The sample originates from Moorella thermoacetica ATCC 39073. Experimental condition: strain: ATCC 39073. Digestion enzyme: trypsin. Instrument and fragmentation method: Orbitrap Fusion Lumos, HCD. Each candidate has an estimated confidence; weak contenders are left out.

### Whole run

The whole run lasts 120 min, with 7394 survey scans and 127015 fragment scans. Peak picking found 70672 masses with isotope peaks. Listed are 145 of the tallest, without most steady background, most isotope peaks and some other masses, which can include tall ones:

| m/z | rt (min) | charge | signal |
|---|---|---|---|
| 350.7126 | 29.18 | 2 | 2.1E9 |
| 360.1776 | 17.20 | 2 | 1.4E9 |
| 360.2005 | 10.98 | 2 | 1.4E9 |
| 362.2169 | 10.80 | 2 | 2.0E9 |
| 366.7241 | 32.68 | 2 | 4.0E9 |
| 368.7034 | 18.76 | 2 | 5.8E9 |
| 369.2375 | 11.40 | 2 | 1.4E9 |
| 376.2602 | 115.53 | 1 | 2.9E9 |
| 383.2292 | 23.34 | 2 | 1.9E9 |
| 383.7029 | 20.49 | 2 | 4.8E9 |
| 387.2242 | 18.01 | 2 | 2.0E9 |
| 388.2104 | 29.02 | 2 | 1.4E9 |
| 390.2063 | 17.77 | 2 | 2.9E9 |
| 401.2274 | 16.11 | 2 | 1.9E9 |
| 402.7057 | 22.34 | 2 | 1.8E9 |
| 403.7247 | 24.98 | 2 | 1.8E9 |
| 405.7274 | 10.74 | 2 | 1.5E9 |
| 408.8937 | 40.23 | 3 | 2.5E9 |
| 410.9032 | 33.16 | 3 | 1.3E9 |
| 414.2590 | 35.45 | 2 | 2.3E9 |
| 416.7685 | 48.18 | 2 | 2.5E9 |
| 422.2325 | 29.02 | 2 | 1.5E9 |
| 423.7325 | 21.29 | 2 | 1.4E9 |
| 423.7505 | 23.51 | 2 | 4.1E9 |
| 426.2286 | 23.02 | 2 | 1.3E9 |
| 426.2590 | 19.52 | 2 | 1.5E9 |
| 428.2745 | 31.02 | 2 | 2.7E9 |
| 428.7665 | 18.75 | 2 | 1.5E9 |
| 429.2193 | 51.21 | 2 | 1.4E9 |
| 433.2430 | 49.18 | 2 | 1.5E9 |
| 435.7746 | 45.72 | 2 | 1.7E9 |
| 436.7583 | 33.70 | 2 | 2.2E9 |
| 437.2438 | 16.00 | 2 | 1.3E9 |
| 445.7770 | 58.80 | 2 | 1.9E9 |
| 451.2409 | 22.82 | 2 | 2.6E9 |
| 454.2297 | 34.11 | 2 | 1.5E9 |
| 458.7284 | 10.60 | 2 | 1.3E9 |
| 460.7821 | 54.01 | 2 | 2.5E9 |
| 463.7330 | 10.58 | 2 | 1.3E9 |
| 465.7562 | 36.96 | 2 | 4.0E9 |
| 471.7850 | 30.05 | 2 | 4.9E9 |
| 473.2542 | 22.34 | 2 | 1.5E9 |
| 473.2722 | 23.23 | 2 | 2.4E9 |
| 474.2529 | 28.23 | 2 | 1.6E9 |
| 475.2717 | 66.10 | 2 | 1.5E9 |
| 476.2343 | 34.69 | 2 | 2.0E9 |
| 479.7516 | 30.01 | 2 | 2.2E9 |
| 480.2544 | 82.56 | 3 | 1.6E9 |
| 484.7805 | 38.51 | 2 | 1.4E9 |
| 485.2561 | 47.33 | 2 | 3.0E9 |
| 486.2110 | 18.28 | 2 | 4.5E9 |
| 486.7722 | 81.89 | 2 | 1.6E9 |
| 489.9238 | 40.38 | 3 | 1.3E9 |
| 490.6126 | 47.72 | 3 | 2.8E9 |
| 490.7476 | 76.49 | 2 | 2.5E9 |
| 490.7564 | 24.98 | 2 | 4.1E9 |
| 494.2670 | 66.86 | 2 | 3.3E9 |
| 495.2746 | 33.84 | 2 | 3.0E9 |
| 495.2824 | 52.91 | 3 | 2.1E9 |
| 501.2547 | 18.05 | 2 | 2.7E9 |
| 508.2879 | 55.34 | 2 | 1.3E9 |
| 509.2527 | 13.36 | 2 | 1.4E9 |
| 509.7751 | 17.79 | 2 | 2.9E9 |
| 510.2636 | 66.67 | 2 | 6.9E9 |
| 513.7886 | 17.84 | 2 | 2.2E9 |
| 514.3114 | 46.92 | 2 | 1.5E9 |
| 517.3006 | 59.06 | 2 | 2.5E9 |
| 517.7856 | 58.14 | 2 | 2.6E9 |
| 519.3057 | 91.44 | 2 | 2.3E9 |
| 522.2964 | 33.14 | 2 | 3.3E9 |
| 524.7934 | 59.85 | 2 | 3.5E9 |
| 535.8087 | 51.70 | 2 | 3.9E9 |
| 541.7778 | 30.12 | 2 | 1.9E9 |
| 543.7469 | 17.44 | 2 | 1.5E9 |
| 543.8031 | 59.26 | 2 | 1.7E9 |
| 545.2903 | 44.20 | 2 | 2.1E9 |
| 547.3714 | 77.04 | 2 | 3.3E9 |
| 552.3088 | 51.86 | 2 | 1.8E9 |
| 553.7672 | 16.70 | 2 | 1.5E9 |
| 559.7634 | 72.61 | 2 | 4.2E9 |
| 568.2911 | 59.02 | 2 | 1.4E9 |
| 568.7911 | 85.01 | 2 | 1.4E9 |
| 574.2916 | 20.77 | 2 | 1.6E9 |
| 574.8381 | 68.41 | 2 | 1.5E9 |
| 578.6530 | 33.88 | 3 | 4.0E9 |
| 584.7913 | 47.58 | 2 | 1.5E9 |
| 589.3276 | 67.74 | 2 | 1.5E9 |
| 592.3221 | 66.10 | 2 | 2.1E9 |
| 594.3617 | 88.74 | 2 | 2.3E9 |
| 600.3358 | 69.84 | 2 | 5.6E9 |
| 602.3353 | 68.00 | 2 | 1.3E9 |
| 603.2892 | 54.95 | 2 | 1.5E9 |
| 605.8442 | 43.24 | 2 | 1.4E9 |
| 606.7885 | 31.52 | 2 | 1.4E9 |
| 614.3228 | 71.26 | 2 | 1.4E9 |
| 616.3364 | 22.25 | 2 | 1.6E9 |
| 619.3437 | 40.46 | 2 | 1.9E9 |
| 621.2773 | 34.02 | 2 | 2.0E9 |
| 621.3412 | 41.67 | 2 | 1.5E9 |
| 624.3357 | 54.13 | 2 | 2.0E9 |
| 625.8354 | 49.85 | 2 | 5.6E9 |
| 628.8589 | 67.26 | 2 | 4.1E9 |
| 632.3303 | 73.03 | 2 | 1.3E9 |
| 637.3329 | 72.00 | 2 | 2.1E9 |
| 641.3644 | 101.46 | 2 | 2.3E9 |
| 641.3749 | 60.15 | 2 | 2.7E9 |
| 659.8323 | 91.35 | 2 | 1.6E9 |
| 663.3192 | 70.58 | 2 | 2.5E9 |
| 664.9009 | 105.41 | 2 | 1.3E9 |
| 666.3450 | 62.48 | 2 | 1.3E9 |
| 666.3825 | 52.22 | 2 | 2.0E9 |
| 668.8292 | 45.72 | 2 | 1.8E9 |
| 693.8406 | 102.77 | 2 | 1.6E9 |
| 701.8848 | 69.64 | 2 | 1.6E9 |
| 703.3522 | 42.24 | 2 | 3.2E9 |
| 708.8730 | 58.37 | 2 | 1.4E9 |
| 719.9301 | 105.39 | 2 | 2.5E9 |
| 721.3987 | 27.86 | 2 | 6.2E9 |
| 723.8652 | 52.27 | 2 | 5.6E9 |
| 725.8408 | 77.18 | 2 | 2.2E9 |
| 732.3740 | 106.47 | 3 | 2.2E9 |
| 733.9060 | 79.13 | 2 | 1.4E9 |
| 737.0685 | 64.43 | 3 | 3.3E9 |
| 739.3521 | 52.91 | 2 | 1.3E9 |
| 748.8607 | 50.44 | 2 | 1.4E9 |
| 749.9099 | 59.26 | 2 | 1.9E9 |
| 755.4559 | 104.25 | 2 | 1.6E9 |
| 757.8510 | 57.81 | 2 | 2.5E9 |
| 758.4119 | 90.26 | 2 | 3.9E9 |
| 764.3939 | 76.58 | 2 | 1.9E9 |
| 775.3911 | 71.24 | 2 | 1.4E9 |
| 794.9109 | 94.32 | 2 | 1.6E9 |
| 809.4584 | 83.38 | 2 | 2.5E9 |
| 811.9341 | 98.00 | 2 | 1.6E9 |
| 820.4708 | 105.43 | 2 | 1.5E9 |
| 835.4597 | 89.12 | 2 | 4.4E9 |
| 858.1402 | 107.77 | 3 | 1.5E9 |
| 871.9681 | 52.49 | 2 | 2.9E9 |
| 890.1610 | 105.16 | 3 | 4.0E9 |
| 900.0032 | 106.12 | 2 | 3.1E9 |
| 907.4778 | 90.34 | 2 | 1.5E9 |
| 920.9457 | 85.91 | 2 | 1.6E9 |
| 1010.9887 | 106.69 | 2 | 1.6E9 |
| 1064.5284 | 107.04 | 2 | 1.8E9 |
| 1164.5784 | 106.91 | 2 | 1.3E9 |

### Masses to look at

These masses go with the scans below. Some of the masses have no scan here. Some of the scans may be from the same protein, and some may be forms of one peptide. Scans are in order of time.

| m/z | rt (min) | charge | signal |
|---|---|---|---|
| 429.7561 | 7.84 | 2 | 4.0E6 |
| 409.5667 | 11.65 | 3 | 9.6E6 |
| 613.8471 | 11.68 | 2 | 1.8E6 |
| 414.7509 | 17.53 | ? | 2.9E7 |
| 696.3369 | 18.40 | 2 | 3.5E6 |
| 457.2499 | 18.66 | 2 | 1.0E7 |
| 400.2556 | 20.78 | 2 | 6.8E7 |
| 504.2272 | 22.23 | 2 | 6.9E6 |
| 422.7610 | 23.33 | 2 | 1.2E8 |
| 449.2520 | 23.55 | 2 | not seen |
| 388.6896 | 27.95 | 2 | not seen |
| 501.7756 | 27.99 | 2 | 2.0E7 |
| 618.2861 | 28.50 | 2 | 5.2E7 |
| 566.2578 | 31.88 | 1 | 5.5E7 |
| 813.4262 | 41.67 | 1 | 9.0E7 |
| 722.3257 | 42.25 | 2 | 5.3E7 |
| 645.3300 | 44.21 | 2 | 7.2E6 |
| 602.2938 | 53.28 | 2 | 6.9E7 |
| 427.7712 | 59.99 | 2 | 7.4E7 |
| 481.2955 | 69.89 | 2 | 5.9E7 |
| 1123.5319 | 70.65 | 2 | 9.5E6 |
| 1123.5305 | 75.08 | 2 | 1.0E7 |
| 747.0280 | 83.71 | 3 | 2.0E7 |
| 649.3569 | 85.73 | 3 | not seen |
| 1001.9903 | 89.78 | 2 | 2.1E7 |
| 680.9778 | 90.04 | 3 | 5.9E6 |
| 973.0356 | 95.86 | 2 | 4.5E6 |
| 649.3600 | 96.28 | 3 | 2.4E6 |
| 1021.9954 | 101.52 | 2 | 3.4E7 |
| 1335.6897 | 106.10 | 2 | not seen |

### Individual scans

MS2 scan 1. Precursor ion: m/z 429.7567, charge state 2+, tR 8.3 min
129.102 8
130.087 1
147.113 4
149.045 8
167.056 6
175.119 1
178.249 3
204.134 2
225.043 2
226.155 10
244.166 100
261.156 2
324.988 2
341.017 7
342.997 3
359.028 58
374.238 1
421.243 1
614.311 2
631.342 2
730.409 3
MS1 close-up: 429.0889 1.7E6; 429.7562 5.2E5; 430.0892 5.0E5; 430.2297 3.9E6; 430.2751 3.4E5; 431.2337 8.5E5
Top candidate: KVQEIGGK (0.90)
Interpreted peaks:
- 129.102: y1-H2O
- 130.087: y1-NH3
- 147.113: y1
- 204.134: y2
- 261.156: y3
- 374.238: y4
- 421.243: precursor-NH3^2
- 614.311: y6-NH3
- 631.342: y6
- 730.409: y7

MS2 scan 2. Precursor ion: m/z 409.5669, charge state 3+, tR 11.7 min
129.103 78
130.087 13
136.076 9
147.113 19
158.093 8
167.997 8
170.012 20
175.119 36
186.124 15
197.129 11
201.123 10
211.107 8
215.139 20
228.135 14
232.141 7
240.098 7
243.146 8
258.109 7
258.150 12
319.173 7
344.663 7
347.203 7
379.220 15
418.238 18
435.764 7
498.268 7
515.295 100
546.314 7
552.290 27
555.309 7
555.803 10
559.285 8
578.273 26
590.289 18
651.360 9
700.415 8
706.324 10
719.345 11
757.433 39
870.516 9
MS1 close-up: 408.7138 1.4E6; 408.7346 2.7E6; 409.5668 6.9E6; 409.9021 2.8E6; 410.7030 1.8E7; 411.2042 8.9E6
Top candidate: VQEIGGKPATAR (0.99)
Interpreted peaks:
- 158.093: y1-NH3
- 175.119: y1
- 186.124: int(GK)
- 211.107: b2-NH3
- 228.135: b2
- 240.098: int(QE-H2O)
- 243.146: int(GGK)
- 258.109: int(QE)
- 258.150: y5^2
- 347.203: y3
- 379.220: y8^2
- 418.238: y4
- 435.764: y9^2
- 498.268: y5-NH3
- 515.295: y5
- 555.309: y11-H2O^2
- 555.803: y11-NH3^2
- 700.415: y7
- 757.433: y8
- 870.516: y9

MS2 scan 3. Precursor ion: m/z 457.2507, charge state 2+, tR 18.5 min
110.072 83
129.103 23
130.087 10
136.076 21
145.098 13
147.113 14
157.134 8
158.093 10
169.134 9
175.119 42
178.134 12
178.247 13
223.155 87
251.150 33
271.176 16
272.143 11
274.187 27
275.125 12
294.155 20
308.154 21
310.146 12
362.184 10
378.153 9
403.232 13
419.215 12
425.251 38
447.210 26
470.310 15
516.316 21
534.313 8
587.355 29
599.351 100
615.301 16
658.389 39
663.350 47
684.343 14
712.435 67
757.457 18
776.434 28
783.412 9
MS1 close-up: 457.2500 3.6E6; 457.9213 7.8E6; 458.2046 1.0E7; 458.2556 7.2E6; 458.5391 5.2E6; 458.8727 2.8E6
Top candidate: HIEVM(+15.99)IR (0.99)
Interpreted peaks:
- 110.072: imm. H
- 158.093: y1-NH3
- 175.119: y1
- 223.155: a2
- 251.150: b2
- 271.176: y2-NH3
- 362.184: b3-H2O
- 425.251: precursor-CH4SO^2
- 470.310: y4-CH4SO
- 534.313: y4
- 599.351: y5-CH4SO
- 663.350: y5
- 712.435: y6-CH4SO
- 776.434: y6
Likely also present: TAHHPAVAALEVR, charge 3, m/z 457.92; its peaks: y2 274.187, y3 403.232, b4 447.210, y4 516.316, y5 587.355, b6 615.301, y6 658.389, y7 757.457

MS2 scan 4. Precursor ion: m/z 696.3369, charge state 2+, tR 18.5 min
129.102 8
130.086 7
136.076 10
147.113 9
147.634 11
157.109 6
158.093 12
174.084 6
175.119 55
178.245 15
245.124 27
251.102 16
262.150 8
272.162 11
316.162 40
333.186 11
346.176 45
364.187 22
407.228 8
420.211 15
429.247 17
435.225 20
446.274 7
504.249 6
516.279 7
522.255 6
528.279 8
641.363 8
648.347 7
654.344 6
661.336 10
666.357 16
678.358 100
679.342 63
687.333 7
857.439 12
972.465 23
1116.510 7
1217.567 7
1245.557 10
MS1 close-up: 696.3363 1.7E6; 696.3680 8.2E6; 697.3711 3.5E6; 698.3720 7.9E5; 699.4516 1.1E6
Top candidate: REIEITDDSGEK (0.99)
Interpreted peaks:
- 129.102: y1-H2O
- 130.086: y1-NH3
- 147.113: y1
- 420.211: y4
- 528.279: b4
- 641.363: b5
- 687.333: precursor-H2O^2
- 857.439: b7
- 972.465: b8
- 1116.510: b10
- 1217.567: y11-H2O
- 1245.557: b11

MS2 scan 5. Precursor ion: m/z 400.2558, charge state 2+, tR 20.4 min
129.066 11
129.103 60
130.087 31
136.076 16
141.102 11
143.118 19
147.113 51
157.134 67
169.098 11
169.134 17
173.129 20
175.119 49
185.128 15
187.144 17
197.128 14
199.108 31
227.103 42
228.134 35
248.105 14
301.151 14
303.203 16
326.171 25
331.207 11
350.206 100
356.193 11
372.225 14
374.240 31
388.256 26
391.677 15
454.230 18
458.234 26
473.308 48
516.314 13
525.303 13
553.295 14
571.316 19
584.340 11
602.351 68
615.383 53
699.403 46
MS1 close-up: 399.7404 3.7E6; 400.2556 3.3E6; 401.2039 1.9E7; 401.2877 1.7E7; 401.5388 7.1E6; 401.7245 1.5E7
Top candidate: AIVQAGIK (0.98)
Interpreted peaks:
- 129.103: y1-H2O
- 130.087: y1-NH3
- 147.113: y1
- 157.134: a2
- 185.128: b2
- 356.193: int(VQAG)
- 388.256: y4
- 516.314: y5
- 615.383: y6
Likely also present: VPEVAGVK, charge 2, m/z 399.74; its peaks: b2 197.128, y3 303.203, b3 326.171, y4 374.240, y5 473.308, b6 553.295, y6 602.351, y7 699.403

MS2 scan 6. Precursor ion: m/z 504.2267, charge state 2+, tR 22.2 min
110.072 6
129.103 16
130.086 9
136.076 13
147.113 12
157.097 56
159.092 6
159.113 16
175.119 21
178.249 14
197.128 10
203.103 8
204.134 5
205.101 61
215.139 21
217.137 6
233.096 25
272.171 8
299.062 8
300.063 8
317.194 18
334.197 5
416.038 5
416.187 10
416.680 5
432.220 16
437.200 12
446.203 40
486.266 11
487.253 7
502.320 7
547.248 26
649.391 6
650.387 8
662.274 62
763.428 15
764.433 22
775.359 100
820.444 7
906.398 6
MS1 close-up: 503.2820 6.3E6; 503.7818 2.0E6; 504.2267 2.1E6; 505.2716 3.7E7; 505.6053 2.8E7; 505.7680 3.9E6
Top candidate: TMIDDDAAR (0.99)
Interpreted peaks:
- 175.119: y1
- 205.101: a2
- 233.096: b2
- 317.194: y3
- 432.220: y4
- 547.248: y5
- 662.274: y6
- 775.359: y7
- 906.398: y8

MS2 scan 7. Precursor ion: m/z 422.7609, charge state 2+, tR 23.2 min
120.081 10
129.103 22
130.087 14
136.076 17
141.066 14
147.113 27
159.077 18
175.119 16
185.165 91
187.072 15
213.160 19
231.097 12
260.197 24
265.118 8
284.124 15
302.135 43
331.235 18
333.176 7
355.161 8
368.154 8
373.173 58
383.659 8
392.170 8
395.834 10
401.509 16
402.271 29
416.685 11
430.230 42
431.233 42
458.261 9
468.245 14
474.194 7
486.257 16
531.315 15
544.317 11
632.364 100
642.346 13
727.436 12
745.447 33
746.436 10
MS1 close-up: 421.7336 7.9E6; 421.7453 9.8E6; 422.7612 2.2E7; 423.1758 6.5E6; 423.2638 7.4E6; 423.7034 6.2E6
Top candidate: VLTEAAIK (0.99)
Interpreted peaks:
- 129.103: y1-H2O
- 130.087: y1-NH3
- 147.113: y1
- 185.165: a2
- 213.160: b2
- 231.097: int(TE)
- 260.197: y2
- 284.124: int(TEA-H2O)
- 302.135: int(TEA)
- 331.235: y3
- 373.173: int(TEAA)
- 402.271: y4
- 531.315: y5
- 632.364: y6
- 727.436: y7-H2O
- 745.447: y7

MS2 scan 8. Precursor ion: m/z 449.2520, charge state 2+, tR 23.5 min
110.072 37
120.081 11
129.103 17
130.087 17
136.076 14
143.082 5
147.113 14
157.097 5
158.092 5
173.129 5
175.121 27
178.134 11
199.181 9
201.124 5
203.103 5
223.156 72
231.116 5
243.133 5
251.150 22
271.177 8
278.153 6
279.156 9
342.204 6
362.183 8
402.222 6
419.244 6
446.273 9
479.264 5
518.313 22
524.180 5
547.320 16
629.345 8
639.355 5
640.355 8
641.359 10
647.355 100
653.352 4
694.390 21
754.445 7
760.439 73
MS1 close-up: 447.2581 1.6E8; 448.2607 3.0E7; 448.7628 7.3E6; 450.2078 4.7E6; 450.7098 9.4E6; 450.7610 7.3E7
Relative to scan 3, this peptide measures about 16.00 Da lighter. Recurring here: scan 3's b2 and y1. Shifted by that mass: scan 3's y4 to 518.313, y5 to 647.355, y6 to 760.439.
Top candidate: HIEVMIR (0.99)
Interpreted peaks:
- 110.072: imm. H
- 158.092: y1-NH3
- 175.121: y1
- 223.156: a2
- 231.116: int(VM)
- 243.133: int(IE)
- 251.150: b2
- 271.177: y2-NH3
- 342.204: int(IEV)
- 362.183: b3-H2O
- 402.222: y3-NH3
- 419.244: y3
- 479.264: b4
- 518.313: y4
- 629.345: y5-H2O
- 647.355: y5
- 760.439: y6

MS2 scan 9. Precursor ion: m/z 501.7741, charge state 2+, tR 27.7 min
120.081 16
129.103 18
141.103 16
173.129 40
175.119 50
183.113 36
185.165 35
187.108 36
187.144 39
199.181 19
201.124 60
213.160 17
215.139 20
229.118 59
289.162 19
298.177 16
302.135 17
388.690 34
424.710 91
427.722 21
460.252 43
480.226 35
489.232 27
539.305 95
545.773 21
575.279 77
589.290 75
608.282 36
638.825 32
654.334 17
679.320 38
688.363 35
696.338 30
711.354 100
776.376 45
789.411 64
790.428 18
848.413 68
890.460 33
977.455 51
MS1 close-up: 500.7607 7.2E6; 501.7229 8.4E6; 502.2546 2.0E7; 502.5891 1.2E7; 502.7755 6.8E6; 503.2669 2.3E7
Top candidate: LIPAGTGMSR (0.90)
Interpreted peaks:
- 175.119: y1
- 199.181: a2
- 388.690: y8^2
- 608.282: y6
- 679.320: y7
- 776.376: y8
Likely also present: LDVSIEHGDHINR, charge 3, m/z 502.25; its peaks: b2 229.118, y2 289.162, y4 539.305, y5 654.334, y6 711.354, y7 848.413, y8 977.455

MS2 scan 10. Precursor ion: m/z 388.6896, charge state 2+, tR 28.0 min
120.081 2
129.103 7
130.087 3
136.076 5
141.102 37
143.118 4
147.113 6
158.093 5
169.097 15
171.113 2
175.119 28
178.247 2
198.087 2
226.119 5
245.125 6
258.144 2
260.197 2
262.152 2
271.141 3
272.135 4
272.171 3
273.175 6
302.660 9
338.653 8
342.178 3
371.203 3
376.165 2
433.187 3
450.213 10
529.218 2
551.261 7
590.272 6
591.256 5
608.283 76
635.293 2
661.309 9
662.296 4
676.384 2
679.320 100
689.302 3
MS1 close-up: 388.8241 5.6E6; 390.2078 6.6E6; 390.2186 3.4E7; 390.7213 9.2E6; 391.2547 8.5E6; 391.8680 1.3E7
Relative to scan 9, this peptide measures about 226.17 Da lighter. The peaks in common include that scan's y1, y6 and y7.
Top candidate: PAGTGMSR (0.99)
Interpreted peaks:
- 141.102: a2
- 158.093: y1-NH3
- 169.097: b2
- 175.119: y1
- 226.119: b3
- 245.125: y2-NH3
- 262.152: y2
- 376.165: y3-NH3
- 433.187: y4-NH3
- 450.213: y4
- 551.261: y5
- 590.272: y6-H2O
- 591.256: y6-NH3
- 608.283: y6
- 661.309: y7-H2O
- 662.296: y7-NH3
- 679.320: y7

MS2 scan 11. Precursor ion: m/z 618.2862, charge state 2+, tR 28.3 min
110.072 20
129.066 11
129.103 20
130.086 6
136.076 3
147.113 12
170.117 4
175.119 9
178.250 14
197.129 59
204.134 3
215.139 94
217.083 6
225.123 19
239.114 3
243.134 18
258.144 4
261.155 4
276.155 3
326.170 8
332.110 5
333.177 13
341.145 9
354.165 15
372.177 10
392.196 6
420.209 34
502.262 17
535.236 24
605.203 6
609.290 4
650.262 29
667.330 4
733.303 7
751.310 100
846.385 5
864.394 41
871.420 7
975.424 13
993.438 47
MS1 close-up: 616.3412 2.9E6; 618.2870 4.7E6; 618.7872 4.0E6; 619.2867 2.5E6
Against scan 4, this peptide measures about 156.10 Da lighter. The peaks in common include scan 4's y1 and y4. Shifted by that mass: scan 4's b4 to 372.177 (b3 here).
Top candidate: EIEITDDSGEK (0.99)
Interpreted peaks:
- 129.103: y1-H2O
- 130.086: y1-NH3
- 147.113: y1
- 215.139: a2
- 217.083: int(TD)
- 225.123: b2-H2O
- 243.134: b2
- 258.144: y2-H2O
- 276.155: y2
- 332.110: int(TDD)
- 333.177: y3
- 354.165: b3-H2O
- 372.177: b3
- 420.209: y4
- 535.236: y5
- 650.262: y6
- 733.303: y7-H2O
- 751.310: y7
- 846.385: y8-H2O
- 864.394: y8
- 975.424: y9-H2O
- 993.438: y9

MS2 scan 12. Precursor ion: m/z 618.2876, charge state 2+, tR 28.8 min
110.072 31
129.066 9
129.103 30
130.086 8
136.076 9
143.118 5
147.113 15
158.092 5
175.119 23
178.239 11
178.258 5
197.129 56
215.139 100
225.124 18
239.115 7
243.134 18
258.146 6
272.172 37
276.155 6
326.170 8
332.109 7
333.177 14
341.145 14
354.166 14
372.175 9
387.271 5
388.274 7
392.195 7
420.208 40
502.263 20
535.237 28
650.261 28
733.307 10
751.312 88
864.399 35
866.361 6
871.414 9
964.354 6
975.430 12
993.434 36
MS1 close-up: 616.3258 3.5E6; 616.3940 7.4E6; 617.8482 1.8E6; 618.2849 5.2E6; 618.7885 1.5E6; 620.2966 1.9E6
The same precursor as scan 11 and at about the same time. Shared peaks include scan 11's y2, y3, y4, y5, y6, y7, y8 and y9.
Top candidate: EIEITDDSGEK (0.99)
Interpreted peaks:
- 129.103: y1-H2O
- 130.086: y1-NH3
- 147.113: y1
- 215.139: a2
- 225.124: b2-H2O
- 243.134: b2
- 258.146: y2-H2O
- 276.155: y2
- 332.109: int(TDD)
- 333.177: y3
- 354.166: b3-H2O
- 372.175: b3
- 420.208: y4
- 535.237: y5
- 650.261: y6
- 733.307: y7-H2O
- 751.312: y7
- 864.399: y8
- 975.430: y9-H2O
- 993.434: y9

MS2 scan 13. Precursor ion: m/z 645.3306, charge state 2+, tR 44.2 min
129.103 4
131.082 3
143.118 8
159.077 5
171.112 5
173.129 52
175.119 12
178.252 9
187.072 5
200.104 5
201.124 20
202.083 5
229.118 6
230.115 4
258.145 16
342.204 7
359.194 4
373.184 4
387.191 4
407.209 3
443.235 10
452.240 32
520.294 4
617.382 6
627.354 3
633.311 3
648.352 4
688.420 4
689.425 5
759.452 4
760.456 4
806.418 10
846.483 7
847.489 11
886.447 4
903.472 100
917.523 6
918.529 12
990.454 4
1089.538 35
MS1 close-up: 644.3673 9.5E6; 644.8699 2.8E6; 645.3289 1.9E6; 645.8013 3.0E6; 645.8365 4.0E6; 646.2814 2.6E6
Top candidate: SIGEPGTQLTMR (0.99)
Interpreted peaks:
- 131.082: int(GT-CO)
- 143.118: int(IG-CO)
- 159.077: int(GT)
- 171.112: int(IG)
- 173.129: a2
- 175.119: y1
- 187.072: int(GE)
- 201.124: b2
- 230.115: int(TQ)
- 258.145: b3
- 359.194: a4
- 387.191: b4
- 407.209: y3
- 443.235: y8-H2O^2
- 452.240: y8^2
- 520.294: y4
- 648.352: y5
- 806.418: y7
- 886.447: y8-NH3
- 903.472: y8
- 1089.538: y10

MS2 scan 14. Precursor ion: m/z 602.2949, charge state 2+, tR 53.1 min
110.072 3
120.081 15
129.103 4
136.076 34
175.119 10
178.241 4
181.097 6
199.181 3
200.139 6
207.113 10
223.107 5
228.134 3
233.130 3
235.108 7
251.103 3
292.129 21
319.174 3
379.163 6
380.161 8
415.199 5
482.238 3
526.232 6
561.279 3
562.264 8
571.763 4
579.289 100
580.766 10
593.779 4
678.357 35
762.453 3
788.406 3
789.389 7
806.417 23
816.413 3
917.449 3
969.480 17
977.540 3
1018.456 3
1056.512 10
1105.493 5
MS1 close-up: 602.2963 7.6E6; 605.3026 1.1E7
Top candidate: FSYQVPYGSR (0.99)
Interpreted peaks:
- 120.081: imm. F
- 136.076: imm. Y
- 175.119: y1
- 200.139: int(QV-CO)
- 207.113: a2
- 223.107: int(SY-CO)
- 228.134: int(QV)
- 235.108: b2
- 251.103: int(SY)
- 292.129: int(YQ)
- 319.174: y3
- 379.163: int(SYQ)
- 380.161: b3-H2O
- 482.238: y4
- 526.232: b4
- 561.279: y5-H2O
- 562.264: y5-NH3
- 579.289: y5
- 593.779: precursor-NH3^2
- 678.357: y6
- 788.406: y7-H2O
- 789.389: y7-NH3
- 806.417: y7
- 969.480: y8
- 1056.512: y9

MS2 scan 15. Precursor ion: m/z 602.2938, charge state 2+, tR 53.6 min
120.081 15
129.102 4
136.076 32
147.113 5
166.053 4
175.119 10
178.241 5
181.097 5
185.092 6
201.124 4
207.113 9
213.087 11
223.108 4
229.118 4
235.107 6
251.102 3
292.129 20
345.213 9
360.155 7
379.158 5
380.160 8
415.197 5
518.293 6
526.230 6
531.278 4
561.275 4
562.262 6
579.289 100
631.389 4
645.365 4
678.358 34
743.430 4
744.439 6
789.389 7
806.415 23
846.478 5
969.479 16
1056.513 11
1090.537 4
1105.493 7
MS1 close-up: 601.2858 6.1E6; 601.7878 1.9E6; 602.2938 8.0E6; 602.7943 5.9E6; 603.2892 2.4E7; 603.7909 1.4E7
Same precursor as scan 14. Shared peaks include scan 14's b2, b4, y1, y5, y6, y7, y8 and y9.
Top candidate: FSYQVPYGSR (0.99)
Interpreted peaks:
- 120.081: imm. F
- 136.076: imm. Y
- 175.119: y1
- 207.113: a2
- 223.108: int(SY-CO)
- 235.107: b2
- 251.102: int(SY)
- 292.129: int(YQ)
- 380.160: b3-H2O
- 526.230: b4
- 561.275: y5-H2O
- 562.262: y5-NH3
- 579.289: y5
- 678.358: y6
- 789.389: y7-NH3
- 806.415: y7
- 969.479: y8
- 1056.513: y9

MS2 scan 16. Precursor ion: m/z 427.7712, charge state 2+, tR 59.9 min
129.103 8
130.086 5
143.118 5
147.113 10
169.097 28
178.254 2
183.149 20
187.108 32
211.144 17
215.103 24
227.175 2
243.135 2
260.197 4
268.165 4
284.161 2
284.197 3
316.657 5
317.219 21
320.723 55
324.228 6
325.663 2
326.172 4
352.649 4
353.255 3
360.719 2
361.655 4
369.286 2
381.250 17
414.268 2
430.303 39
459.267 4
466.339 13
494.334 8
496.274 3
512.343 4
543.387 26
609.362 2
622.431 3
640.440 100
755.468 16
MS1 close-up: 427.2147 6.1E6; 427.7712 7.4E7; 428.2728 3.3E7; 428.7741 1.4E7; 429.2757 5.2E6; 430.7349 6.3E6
Top candidate: VDPLLGLK (0.99)
Interpreted peaks:
- 129.103: y1-H2O
- 130.086: y1-NH3
- 147.113: y1
- 183.149: int(PL-CO)
- 187.108: a2
- 211.144: int(PL)
- 215.103: b2
- 227.175: int(LL)
- 260.197: y2
- 284.161: a3
- 284.197: int(LLG)
- 317.219: y3
- 320.723: y6^2
- 324.228: int(PLL)
- 326.172: int(DPL)
- 381.250: int(PLLG)
- 430.303: y4
- 494.334: int(PLLGL)
- 543.387: y5
- 640.440: y6
- 755.468: y7

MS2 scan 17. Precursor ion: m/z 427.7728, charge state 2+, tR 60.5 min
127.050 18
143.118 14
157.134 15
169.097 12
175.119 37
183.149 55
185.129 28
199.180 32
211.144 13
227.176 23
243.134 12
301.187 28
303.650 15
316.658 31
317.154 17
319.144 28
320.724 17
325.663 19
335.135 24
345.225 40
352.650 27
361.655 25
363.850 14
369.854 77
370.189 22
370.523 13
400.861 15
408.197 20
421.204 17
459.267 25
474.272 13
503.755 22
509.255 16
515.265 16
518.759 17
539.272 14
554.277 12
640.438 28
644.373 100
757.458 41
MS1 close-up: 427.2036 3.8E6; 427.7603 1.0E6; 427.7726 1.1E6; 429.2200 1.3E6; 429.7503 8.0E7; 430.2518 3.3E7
Top candidate: VDPLLGLK (0.60)
Interpreted peaks:
- 320.724: y6^2
- 640.438: y6

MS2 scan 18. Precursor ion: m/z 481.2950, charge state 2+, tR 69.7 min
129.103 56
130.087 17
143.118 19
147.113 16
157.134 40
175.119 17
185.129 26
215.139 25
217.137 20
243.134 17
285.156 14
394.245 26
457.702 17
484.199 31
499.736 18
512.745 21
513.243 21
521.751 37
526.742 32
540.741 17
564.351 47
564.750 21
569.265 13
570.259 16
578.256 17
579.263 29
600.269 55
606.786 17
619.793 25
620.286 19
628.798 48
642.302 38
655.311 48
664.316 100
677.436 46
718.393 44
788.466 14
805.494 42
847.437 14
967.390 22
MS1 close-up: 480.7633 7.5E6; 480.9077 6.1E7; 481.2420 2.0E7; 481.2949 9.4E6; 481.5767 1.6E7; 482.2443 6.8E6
Top candidate: GVQLYLLR (0.99)
Interpreted peaks:
- 129.103: a2
- 175.119: y1
- 285.156: b3
- 564.351: y4
- 677.436: y5
- 788.466: y6-NH3
- 805.494: y6

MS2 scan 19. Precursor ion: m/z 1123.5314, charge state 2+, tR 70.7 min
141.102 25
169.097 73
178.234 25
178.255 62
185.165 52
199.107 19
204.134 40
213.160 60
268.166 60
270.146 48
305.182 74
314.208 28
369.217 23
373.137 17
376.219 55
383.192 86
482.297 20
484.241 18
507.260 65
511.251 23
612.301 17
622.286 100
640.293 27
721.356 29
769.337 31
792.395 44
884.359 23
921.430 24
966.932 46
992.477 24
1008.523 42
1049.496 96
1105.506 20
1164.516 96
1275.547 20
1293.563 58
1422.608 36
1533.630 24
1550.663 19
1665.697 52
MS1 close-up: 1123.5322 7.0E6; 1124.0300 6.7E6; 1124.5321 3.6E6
Top candidate: LVTPAVDQEEDGAEAVDMATGK (0.99)
Interpreted peaks:
- 141.102: int(PA-CO)
- 169.097: int(PA)
- 185.165: a2
- 199.107: int(TP)
- 204.134: y2
- 213.160: b2
- 268.166: int(PAV)
- 270.146: int(TPA)
- 305.182: y3
- 314.208: b3
- 373.137: int(DQE)
- 376.219: y4
- 383.192: int(PAVD)
- 482.297: b5
- 507.260: y5
- 511.251: int(PAVDQ)
- 622.286: y6
- 640.293: int(PAVDQE)
- 721.356: y7
- 792.395: y8
- 921.430: y9
- 966.932: y19^2
- 992.477: y10
- 1049.496: y11
- 1164.516: y12
- 1275.547: y13-H2O
- 1293.563: y13
- 1422.608: y14
- 1533.630: y15-NH3
- 1550.663: y15
- 1665.697: y16

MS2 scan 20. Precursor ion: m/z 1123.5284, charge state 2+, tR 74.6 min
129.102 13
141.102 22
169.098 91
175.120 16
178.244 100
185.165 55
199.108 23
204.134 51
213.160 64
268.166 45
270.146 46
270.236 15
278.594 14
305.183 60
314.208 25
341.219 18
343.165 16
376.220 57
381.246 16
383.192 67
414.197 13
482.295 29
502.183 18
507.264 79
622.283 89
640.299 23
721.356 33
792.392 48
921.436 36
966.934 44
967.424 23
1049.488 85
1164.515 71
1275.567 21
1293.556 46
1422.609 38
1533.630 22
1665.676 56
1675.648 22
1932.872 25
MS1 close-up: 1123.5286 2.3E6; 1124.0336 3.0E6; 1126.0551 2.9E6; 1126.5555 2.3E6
The same precursor as scan 19, but 4 min later. Recurring here: that scan's y8, y9, y11, y12, y13, y14, y16 and y19^2.
Top candidate: LVTPAVDQEEDGAEAVDMATGK (0.99)
Interpreted peaks:
- 129.102: y1-H2O
- 141.102: int(PA-CO)
- 169.098: int(PA)
- 185.165: a2
- 199.108: int(TP)
- 204.134: y2
- 213.160: b2
- 268.166: int(PAV)
- 270.146: int(TPA)
- 305.183: y3
- 314.208: b3
- 376.220: y4
- 383.192: int(PAVD)
- 414.197: int(AVDQ)
- 482.295: b5
- 507.264: y5
- 622.283: y6
- 640.299: int(PAVDQE)
- 721.356: y7
- 792.392: y8
- 921.436: y9
- 966.934: y19^2
- 1049.488: y11
- 1164.515: y12
- 1275.567: y13-H2O
- 1293.556: y13
- 1422.609: y14
- 1533.630: y15-NH3
- 1665.676: y16
- 1932.872: y19

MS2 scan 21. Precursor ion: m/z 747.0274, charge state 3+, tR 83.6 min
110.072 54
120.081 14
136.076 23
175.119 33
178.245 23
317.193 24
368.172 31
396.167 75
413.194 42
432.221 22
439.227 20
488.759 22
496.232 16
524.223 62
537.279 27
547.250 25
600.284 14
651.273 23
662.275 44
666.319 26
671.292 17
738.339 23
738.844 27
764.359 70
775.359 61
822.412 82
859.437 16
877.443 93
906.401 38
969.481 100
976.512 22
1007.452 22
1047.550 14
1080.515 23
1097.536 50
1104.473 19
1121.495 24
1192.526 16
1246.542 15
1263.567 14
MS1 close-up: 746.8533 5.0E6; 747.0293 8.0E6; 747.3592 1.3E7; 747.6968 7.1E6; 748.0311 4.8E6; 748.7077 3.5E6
Compared with scan 6, this peptide measures about 1231.62 Da heavier. Recurring here: scan 6's y1, y3, y4, y5, y6, y7 and y8.
Top candidate: HPETGELLVAANTMIDDDAAR (0.99)
Interpreted peaks:
- 110.072: imm. H
- 175.119: y1
- 317.193: y3
- 432.221: y4
- 439.227: b8^2
- 488.759: b9^2
- 547.250: y5
- 651.273: b6
- 662.275: y6
- 764.359: b7
- 775.359: y7
- 859.437: y16^2
- 877.443: b8
- 906.401: y8
- 976.512: b9
- 1007.452: y9
- 1047.550: b10
- 1104.473: y10-NH3
- 1121.495: y10
- 1192.526: y11
- 1246.542: y12-NH3
- 1263.567: y12

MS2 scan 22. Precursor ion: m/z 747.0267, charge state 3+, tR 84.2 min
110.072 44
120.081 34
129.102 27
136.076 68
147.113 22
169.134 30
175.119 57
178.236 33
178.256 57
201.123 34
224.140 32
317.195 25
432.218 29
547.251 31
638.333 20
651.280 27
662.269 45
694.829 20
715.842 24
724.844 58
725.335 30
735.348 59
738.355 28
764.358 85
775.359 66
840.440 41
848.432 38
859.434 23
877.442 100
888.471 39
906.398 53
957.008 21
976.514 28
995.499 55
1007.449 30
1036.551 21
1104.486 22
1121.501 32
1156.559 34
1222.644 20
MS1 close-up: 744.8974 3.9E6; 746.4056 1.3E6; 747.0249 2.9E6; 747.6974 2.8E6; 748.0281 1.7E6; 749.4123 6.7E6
Same precursor as scan 21. Shared peaks include scan 21's y4, y5, y6, y7, y8, y9, y10 and y16^2.
Top candidate: HPETGELLVAANTMIDDDAAR (0.99)
Interpreted peaks:
- 110.072: imm. H
- 175.119: y1
- 317.195: y3
- 432.218: y4
- 547.251: y5
- 651.280: b6
- 662.269: y6
- 738.355: y14^2
- 764.358: b7
- 775.359: y7
- 859.434: y16^2
- 877.442: b8
- 906.398: y8
- 976.514: b9
- 1007.449: y9
- 1121.501: y10

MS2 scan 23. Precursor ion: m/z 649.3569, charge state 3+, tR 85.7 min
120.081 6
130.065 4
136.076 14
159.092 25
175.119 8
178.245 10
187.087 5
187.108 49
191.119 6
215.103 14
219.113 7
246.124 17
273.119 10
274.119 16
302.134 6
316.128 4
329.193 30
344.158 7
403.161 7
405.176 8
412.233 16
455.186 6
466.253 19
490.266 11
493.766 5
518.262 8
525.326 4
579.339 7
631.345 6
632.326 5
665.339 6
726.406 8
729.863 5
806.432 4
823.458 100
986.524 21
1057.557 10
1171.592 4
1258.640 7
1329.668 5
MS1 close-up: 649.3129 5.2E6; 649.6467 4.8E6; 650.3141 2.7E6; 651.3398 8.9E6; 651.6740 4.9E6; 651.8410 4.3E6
Top candidate: unassigned

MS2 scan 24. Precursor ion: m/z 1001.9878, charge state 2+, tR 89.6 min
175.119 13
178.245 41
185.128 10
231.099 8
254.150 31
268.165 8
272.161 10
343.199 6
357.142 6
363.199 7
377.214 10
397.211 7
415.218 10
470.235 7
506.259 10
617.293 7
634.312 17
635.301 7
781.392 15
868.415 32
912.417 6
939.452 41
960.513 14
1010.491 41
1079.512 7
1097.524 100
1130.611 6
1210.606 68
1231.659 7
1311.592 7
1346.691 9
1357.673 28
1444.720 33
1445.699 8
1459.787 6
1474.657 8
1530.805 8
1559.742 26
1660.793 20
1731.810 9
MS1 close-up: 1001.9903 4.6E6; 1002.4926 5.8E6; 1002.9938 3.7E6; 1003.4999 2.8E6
Top candidate: ASLATDSFLSAASFQETTR (0.99)
Interpreted peaks:
- 175.119: y1
- 185.128: int(LA)
- 231.099: int(ET)
- 254.150: b3-H2O
- 272.161: b3
- 343.199: b4
- 377.214: y3
- 506.259: y4
- 617.293: y5-NH3
- 634.312: y5
- 781.392: y6
- 868.415: y7
- 939.452: y8
- 1010.491: y9
- 1079.512: y10-H2O
- 1097.524: y10
- 1210.606: y11
- 1357.673: y12
- 1444.720: y13
- 1559.742: y14
- 1660.793: y15
- 1731.810: y16

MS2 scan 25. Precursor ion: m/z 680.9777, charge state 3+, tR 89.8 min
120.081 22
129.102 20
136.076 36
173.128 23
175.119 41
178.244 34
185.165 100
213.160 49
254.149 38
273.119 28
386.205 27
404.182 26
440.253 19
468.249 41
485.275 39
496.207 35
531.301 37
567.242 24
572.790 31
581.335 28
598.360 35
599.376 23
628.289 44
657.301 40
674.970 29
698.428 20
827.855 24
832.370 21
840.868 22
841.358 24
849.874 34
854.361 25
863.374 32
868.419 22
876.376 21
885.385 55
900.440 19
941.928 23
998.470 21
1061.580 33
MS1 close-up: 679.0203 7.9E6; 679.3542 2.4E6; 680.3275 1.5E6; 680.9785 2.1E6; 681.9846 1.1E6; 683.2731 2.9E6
Top candidate: ASLATDSFLSAASFQETTR with a calcium ion in place of two protons (+37.947 Da) (unlocalised) (0.40)
Interpreted peaks:
- 120.081: imm. F
- 175.119: y1
- 254.149: b3-H2O
- 628.289: y17^3
- 657.301: y18^3
- 674.970: precursor-H2O^3
- 840.868: y15-H2O^2
- 841.358: y15-NH3^2
- 849.874: y15^2
- 868.419: y7
- 876.376: y16-H2O^2
- 885.385: y16^2
- 941.928: y17^2

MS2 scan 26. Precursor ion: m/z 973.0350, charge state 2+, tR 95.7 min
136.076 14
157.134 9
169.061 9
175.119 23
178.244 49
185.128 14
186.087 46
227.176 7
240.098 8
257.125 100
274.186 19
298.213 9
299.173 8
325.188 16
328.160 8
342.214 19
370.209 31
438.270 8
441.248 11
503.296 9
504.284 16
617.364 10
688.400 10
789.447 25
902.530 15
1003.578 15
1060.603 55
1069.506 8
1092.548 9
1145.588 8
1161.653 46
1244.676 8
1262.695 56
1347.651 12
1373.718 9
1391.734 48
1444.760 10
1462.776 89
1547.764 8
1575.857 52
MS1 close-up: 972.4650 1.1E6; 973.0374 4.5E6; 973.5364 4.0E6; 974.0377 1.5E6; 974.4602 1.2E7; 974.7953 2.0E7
Top candidate: GQAIIAETTGTITAITEVR (0.99)
Interpreted peaks:
- 157.134: int(AI-CO)
- 169.061: b2-NH3
- 175.119: y1
- 185.128: int(AI)
- 186.087: b2
- 227.176: int(II)
- 240.098: b3-NH3
- 257.125: b3
- 274.186: y2
- 298.213: int(AII)
- 342.214: a4
- 370.209: b4
- 617.364: y5
- 688.400: y6
- 789.447: y7
- 902.530: y8
- 1003.578: y9
- 1060.603: y10
- 1161.653: y11
- 1244.676: y12-H2O
- 1262.695: y12
- 1373.718: y13-H2O
- 1391.734: y13
- 1444.760: y14-H2O
- 1462.776: y14
- 1575.857: y15

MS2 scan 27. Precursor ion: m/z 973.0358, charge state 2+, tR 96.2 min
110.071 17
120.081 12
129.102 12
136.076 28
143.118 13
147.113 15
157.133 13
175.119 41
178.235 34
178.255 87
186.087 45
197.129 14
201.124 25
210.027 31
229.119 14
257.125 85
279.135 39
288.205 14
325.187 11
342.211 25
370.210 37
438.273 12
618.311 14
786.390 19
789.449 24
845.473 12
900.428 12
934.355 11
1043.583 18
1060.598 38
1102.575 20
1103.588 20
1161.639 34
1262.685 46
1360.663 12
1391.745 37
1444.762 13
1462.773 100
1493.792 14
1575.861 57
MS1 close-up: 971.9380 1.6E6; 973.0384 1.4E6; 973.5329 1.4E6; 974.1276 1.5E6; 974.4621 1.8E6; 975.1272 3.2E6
Same precursor as scan 26. The peaks in common include scan 26's y1, y7, y10, y11, y12, y13, y14 and y15.
Top candidate: GQAIIAETTGTITAITEVR (0.99)
Interpreted peaks:
- 175.119: y1
- 186.087: b2
- 201.124: int(EV-CO)
- 229.119: int(EV)
- 257.125: b3
- 342.211: a4
- 370.210: b4
- 789.449: y7
- 1043.583: y10-NH3
- 1060.598: y10
- 1161.639: y11
- 1262.685: y12
- 1391.745: y13
- 1444.762: y14-H2O
- 1462.773: y14
- 1575.861: y15

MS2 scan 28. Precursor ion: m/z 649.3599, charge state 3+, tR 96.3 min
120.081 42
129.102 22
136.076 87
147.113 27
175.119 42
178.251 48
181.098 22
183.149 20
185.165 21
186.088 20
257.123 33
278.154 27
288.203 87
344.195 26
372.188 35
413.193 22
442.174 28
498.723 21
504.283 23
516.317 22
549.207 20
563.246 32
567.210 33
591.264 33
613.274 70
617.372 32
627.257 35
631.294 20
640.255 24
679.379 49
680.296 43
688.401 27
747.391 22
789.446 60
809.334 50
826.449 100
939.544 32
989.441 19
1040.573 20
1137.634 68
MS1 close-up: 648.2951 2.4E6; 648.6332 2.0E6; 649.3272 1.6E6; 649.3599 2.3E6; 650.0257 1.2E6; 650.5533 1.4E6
Top candidate: GQAIIAETTGTITAITEVR selected as M+1 (0.90)
Interpreted peaks:
- 175.119: y1
- 186.088: b2
- 257.123: b3
- 504.283: y4
- 688.401: y6
- 789.446: y7

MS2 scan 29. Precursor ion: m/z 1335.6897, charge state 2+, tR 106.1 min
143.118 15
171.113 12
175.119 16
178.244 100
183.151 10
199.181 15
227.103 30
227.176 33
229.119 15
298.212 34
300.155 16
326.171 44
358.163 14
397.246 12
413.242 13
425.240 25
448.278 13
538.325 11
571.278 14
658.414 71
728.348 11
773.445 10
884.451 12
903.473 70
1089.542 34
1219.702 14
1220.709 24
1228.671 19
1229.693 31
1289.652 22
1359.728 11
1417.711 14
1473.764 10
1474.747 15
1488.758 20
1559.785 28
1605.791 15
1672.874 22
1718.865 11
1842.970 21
Top candidate: EVEIGEAVGIIAAQSIGEPGTQLTMR selected as M+1 (0.98)
Interpreted peaks:
- 175.119: y1
- 229.119: b2
- 298.212: int(IIA)
- 300.155: int(EIG)
- 358.163: b3
- 728.348: b7
- 903.473: y8
- 1089.542: y10
- 1289.652: y12
- 1417.711: y13
- 1488.758: y14
- 1559.785: y15
- 1672.874: y16
- 1842.970: y18

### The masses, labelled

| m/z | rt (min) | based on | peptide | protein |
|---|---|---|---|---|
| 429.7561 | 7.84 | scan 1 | KVQEIGGK | rpoC |
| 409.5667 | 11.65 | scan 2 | VQEIGGKPATAR | rpoC |
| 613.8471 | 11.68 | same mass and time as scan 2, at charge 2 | VQEIGGKPATAR | rpoC |
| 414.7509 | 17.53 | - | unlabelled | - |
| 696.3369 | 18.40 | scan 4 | REIEITDDSGEK | rpoC |
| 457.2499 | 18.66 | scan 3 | HIEVM(+15.99)IR | rpoC |
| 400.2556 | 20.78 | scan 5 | AIVQAGIK | rpoC |
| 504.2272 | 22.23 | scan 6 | TMIDDDAAR | rpoC |
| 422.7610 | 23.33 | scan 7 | VLTEAAIK | rpoC |
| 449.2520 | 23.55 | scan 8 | HIEVMIR | rpoC |
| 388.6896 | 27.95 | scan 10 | PAGTGMSR | rpoC |
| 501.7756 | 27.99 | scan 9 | LIPAGTGMSR | rpoC |
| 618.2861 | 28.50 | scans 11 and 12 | EIEITDDSGEK | rpoC |
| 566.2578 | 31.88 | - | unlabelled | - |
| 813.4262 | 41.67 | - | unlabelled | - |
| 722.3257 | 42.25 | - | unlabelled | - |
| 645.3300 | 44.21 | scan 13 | SIGEPGTQLTMR | rpoC |
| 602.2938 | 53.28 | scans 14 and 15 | FSYQVPYGSR | rpoC |
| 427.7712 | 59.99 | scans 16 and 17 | VDPLLGLK | rpoC |
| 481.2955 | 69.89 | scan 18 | GVQLYLLR | rpoC |
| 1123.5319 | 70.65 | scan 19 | LVTPAVDQEEDGAEAVDMATGK | rpoC |
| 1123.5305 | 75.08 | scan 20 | LVTPAVDQEEDGAEAVDMATGK | rpoC |
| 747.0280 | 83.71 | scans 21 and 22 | HPETGELLVAANTMIDDDAAR | rpoC |
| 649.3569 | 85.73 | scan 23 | unlabelled | - |
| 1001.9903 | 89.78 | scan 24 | ASLATDSFLSAASFQETTR | rpoC |
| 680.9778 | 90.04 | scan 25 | ASLATDSFLSAASFQETTR plus a calcium ion in place of two protons (+37.947 Da), site not determined (only a guess) | rpoC, if the peptide is right |
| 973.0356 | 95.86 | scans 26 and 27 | GQAIIAETTGTITAITEVR | rpoC |
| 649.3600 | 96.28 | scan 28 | GQAIIAETTGTITAITEVR selected as M+1 | rpoC |
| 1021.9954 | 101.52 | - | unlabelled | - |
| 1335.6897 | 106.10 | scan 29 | EVEIGEAVGIIAAQSIGEPGTQLTMR selected as M+1 | rpoC |

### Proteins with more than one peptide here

- Scans 1, 2, 3, 4, 5, 6, 7, 8, 9, 10, 11, 12, 13, 14, 15, 16, 18, 19, 20, 21, 22, 24, 26, 27, 28 and 29: 19 peptides of DNA-directed RNA polymerase subunit beta' (rpoC, Q2RFP0). These scans cover residues 812-840, 870-895, 925-943, 946-967, 1000-1007, 1024-1030, 1063-1075, 1084-1110, 1113-1120, 1128-1137 and 1143-1164 of its 1164 residues. Scans 17 and 25 may belong here too.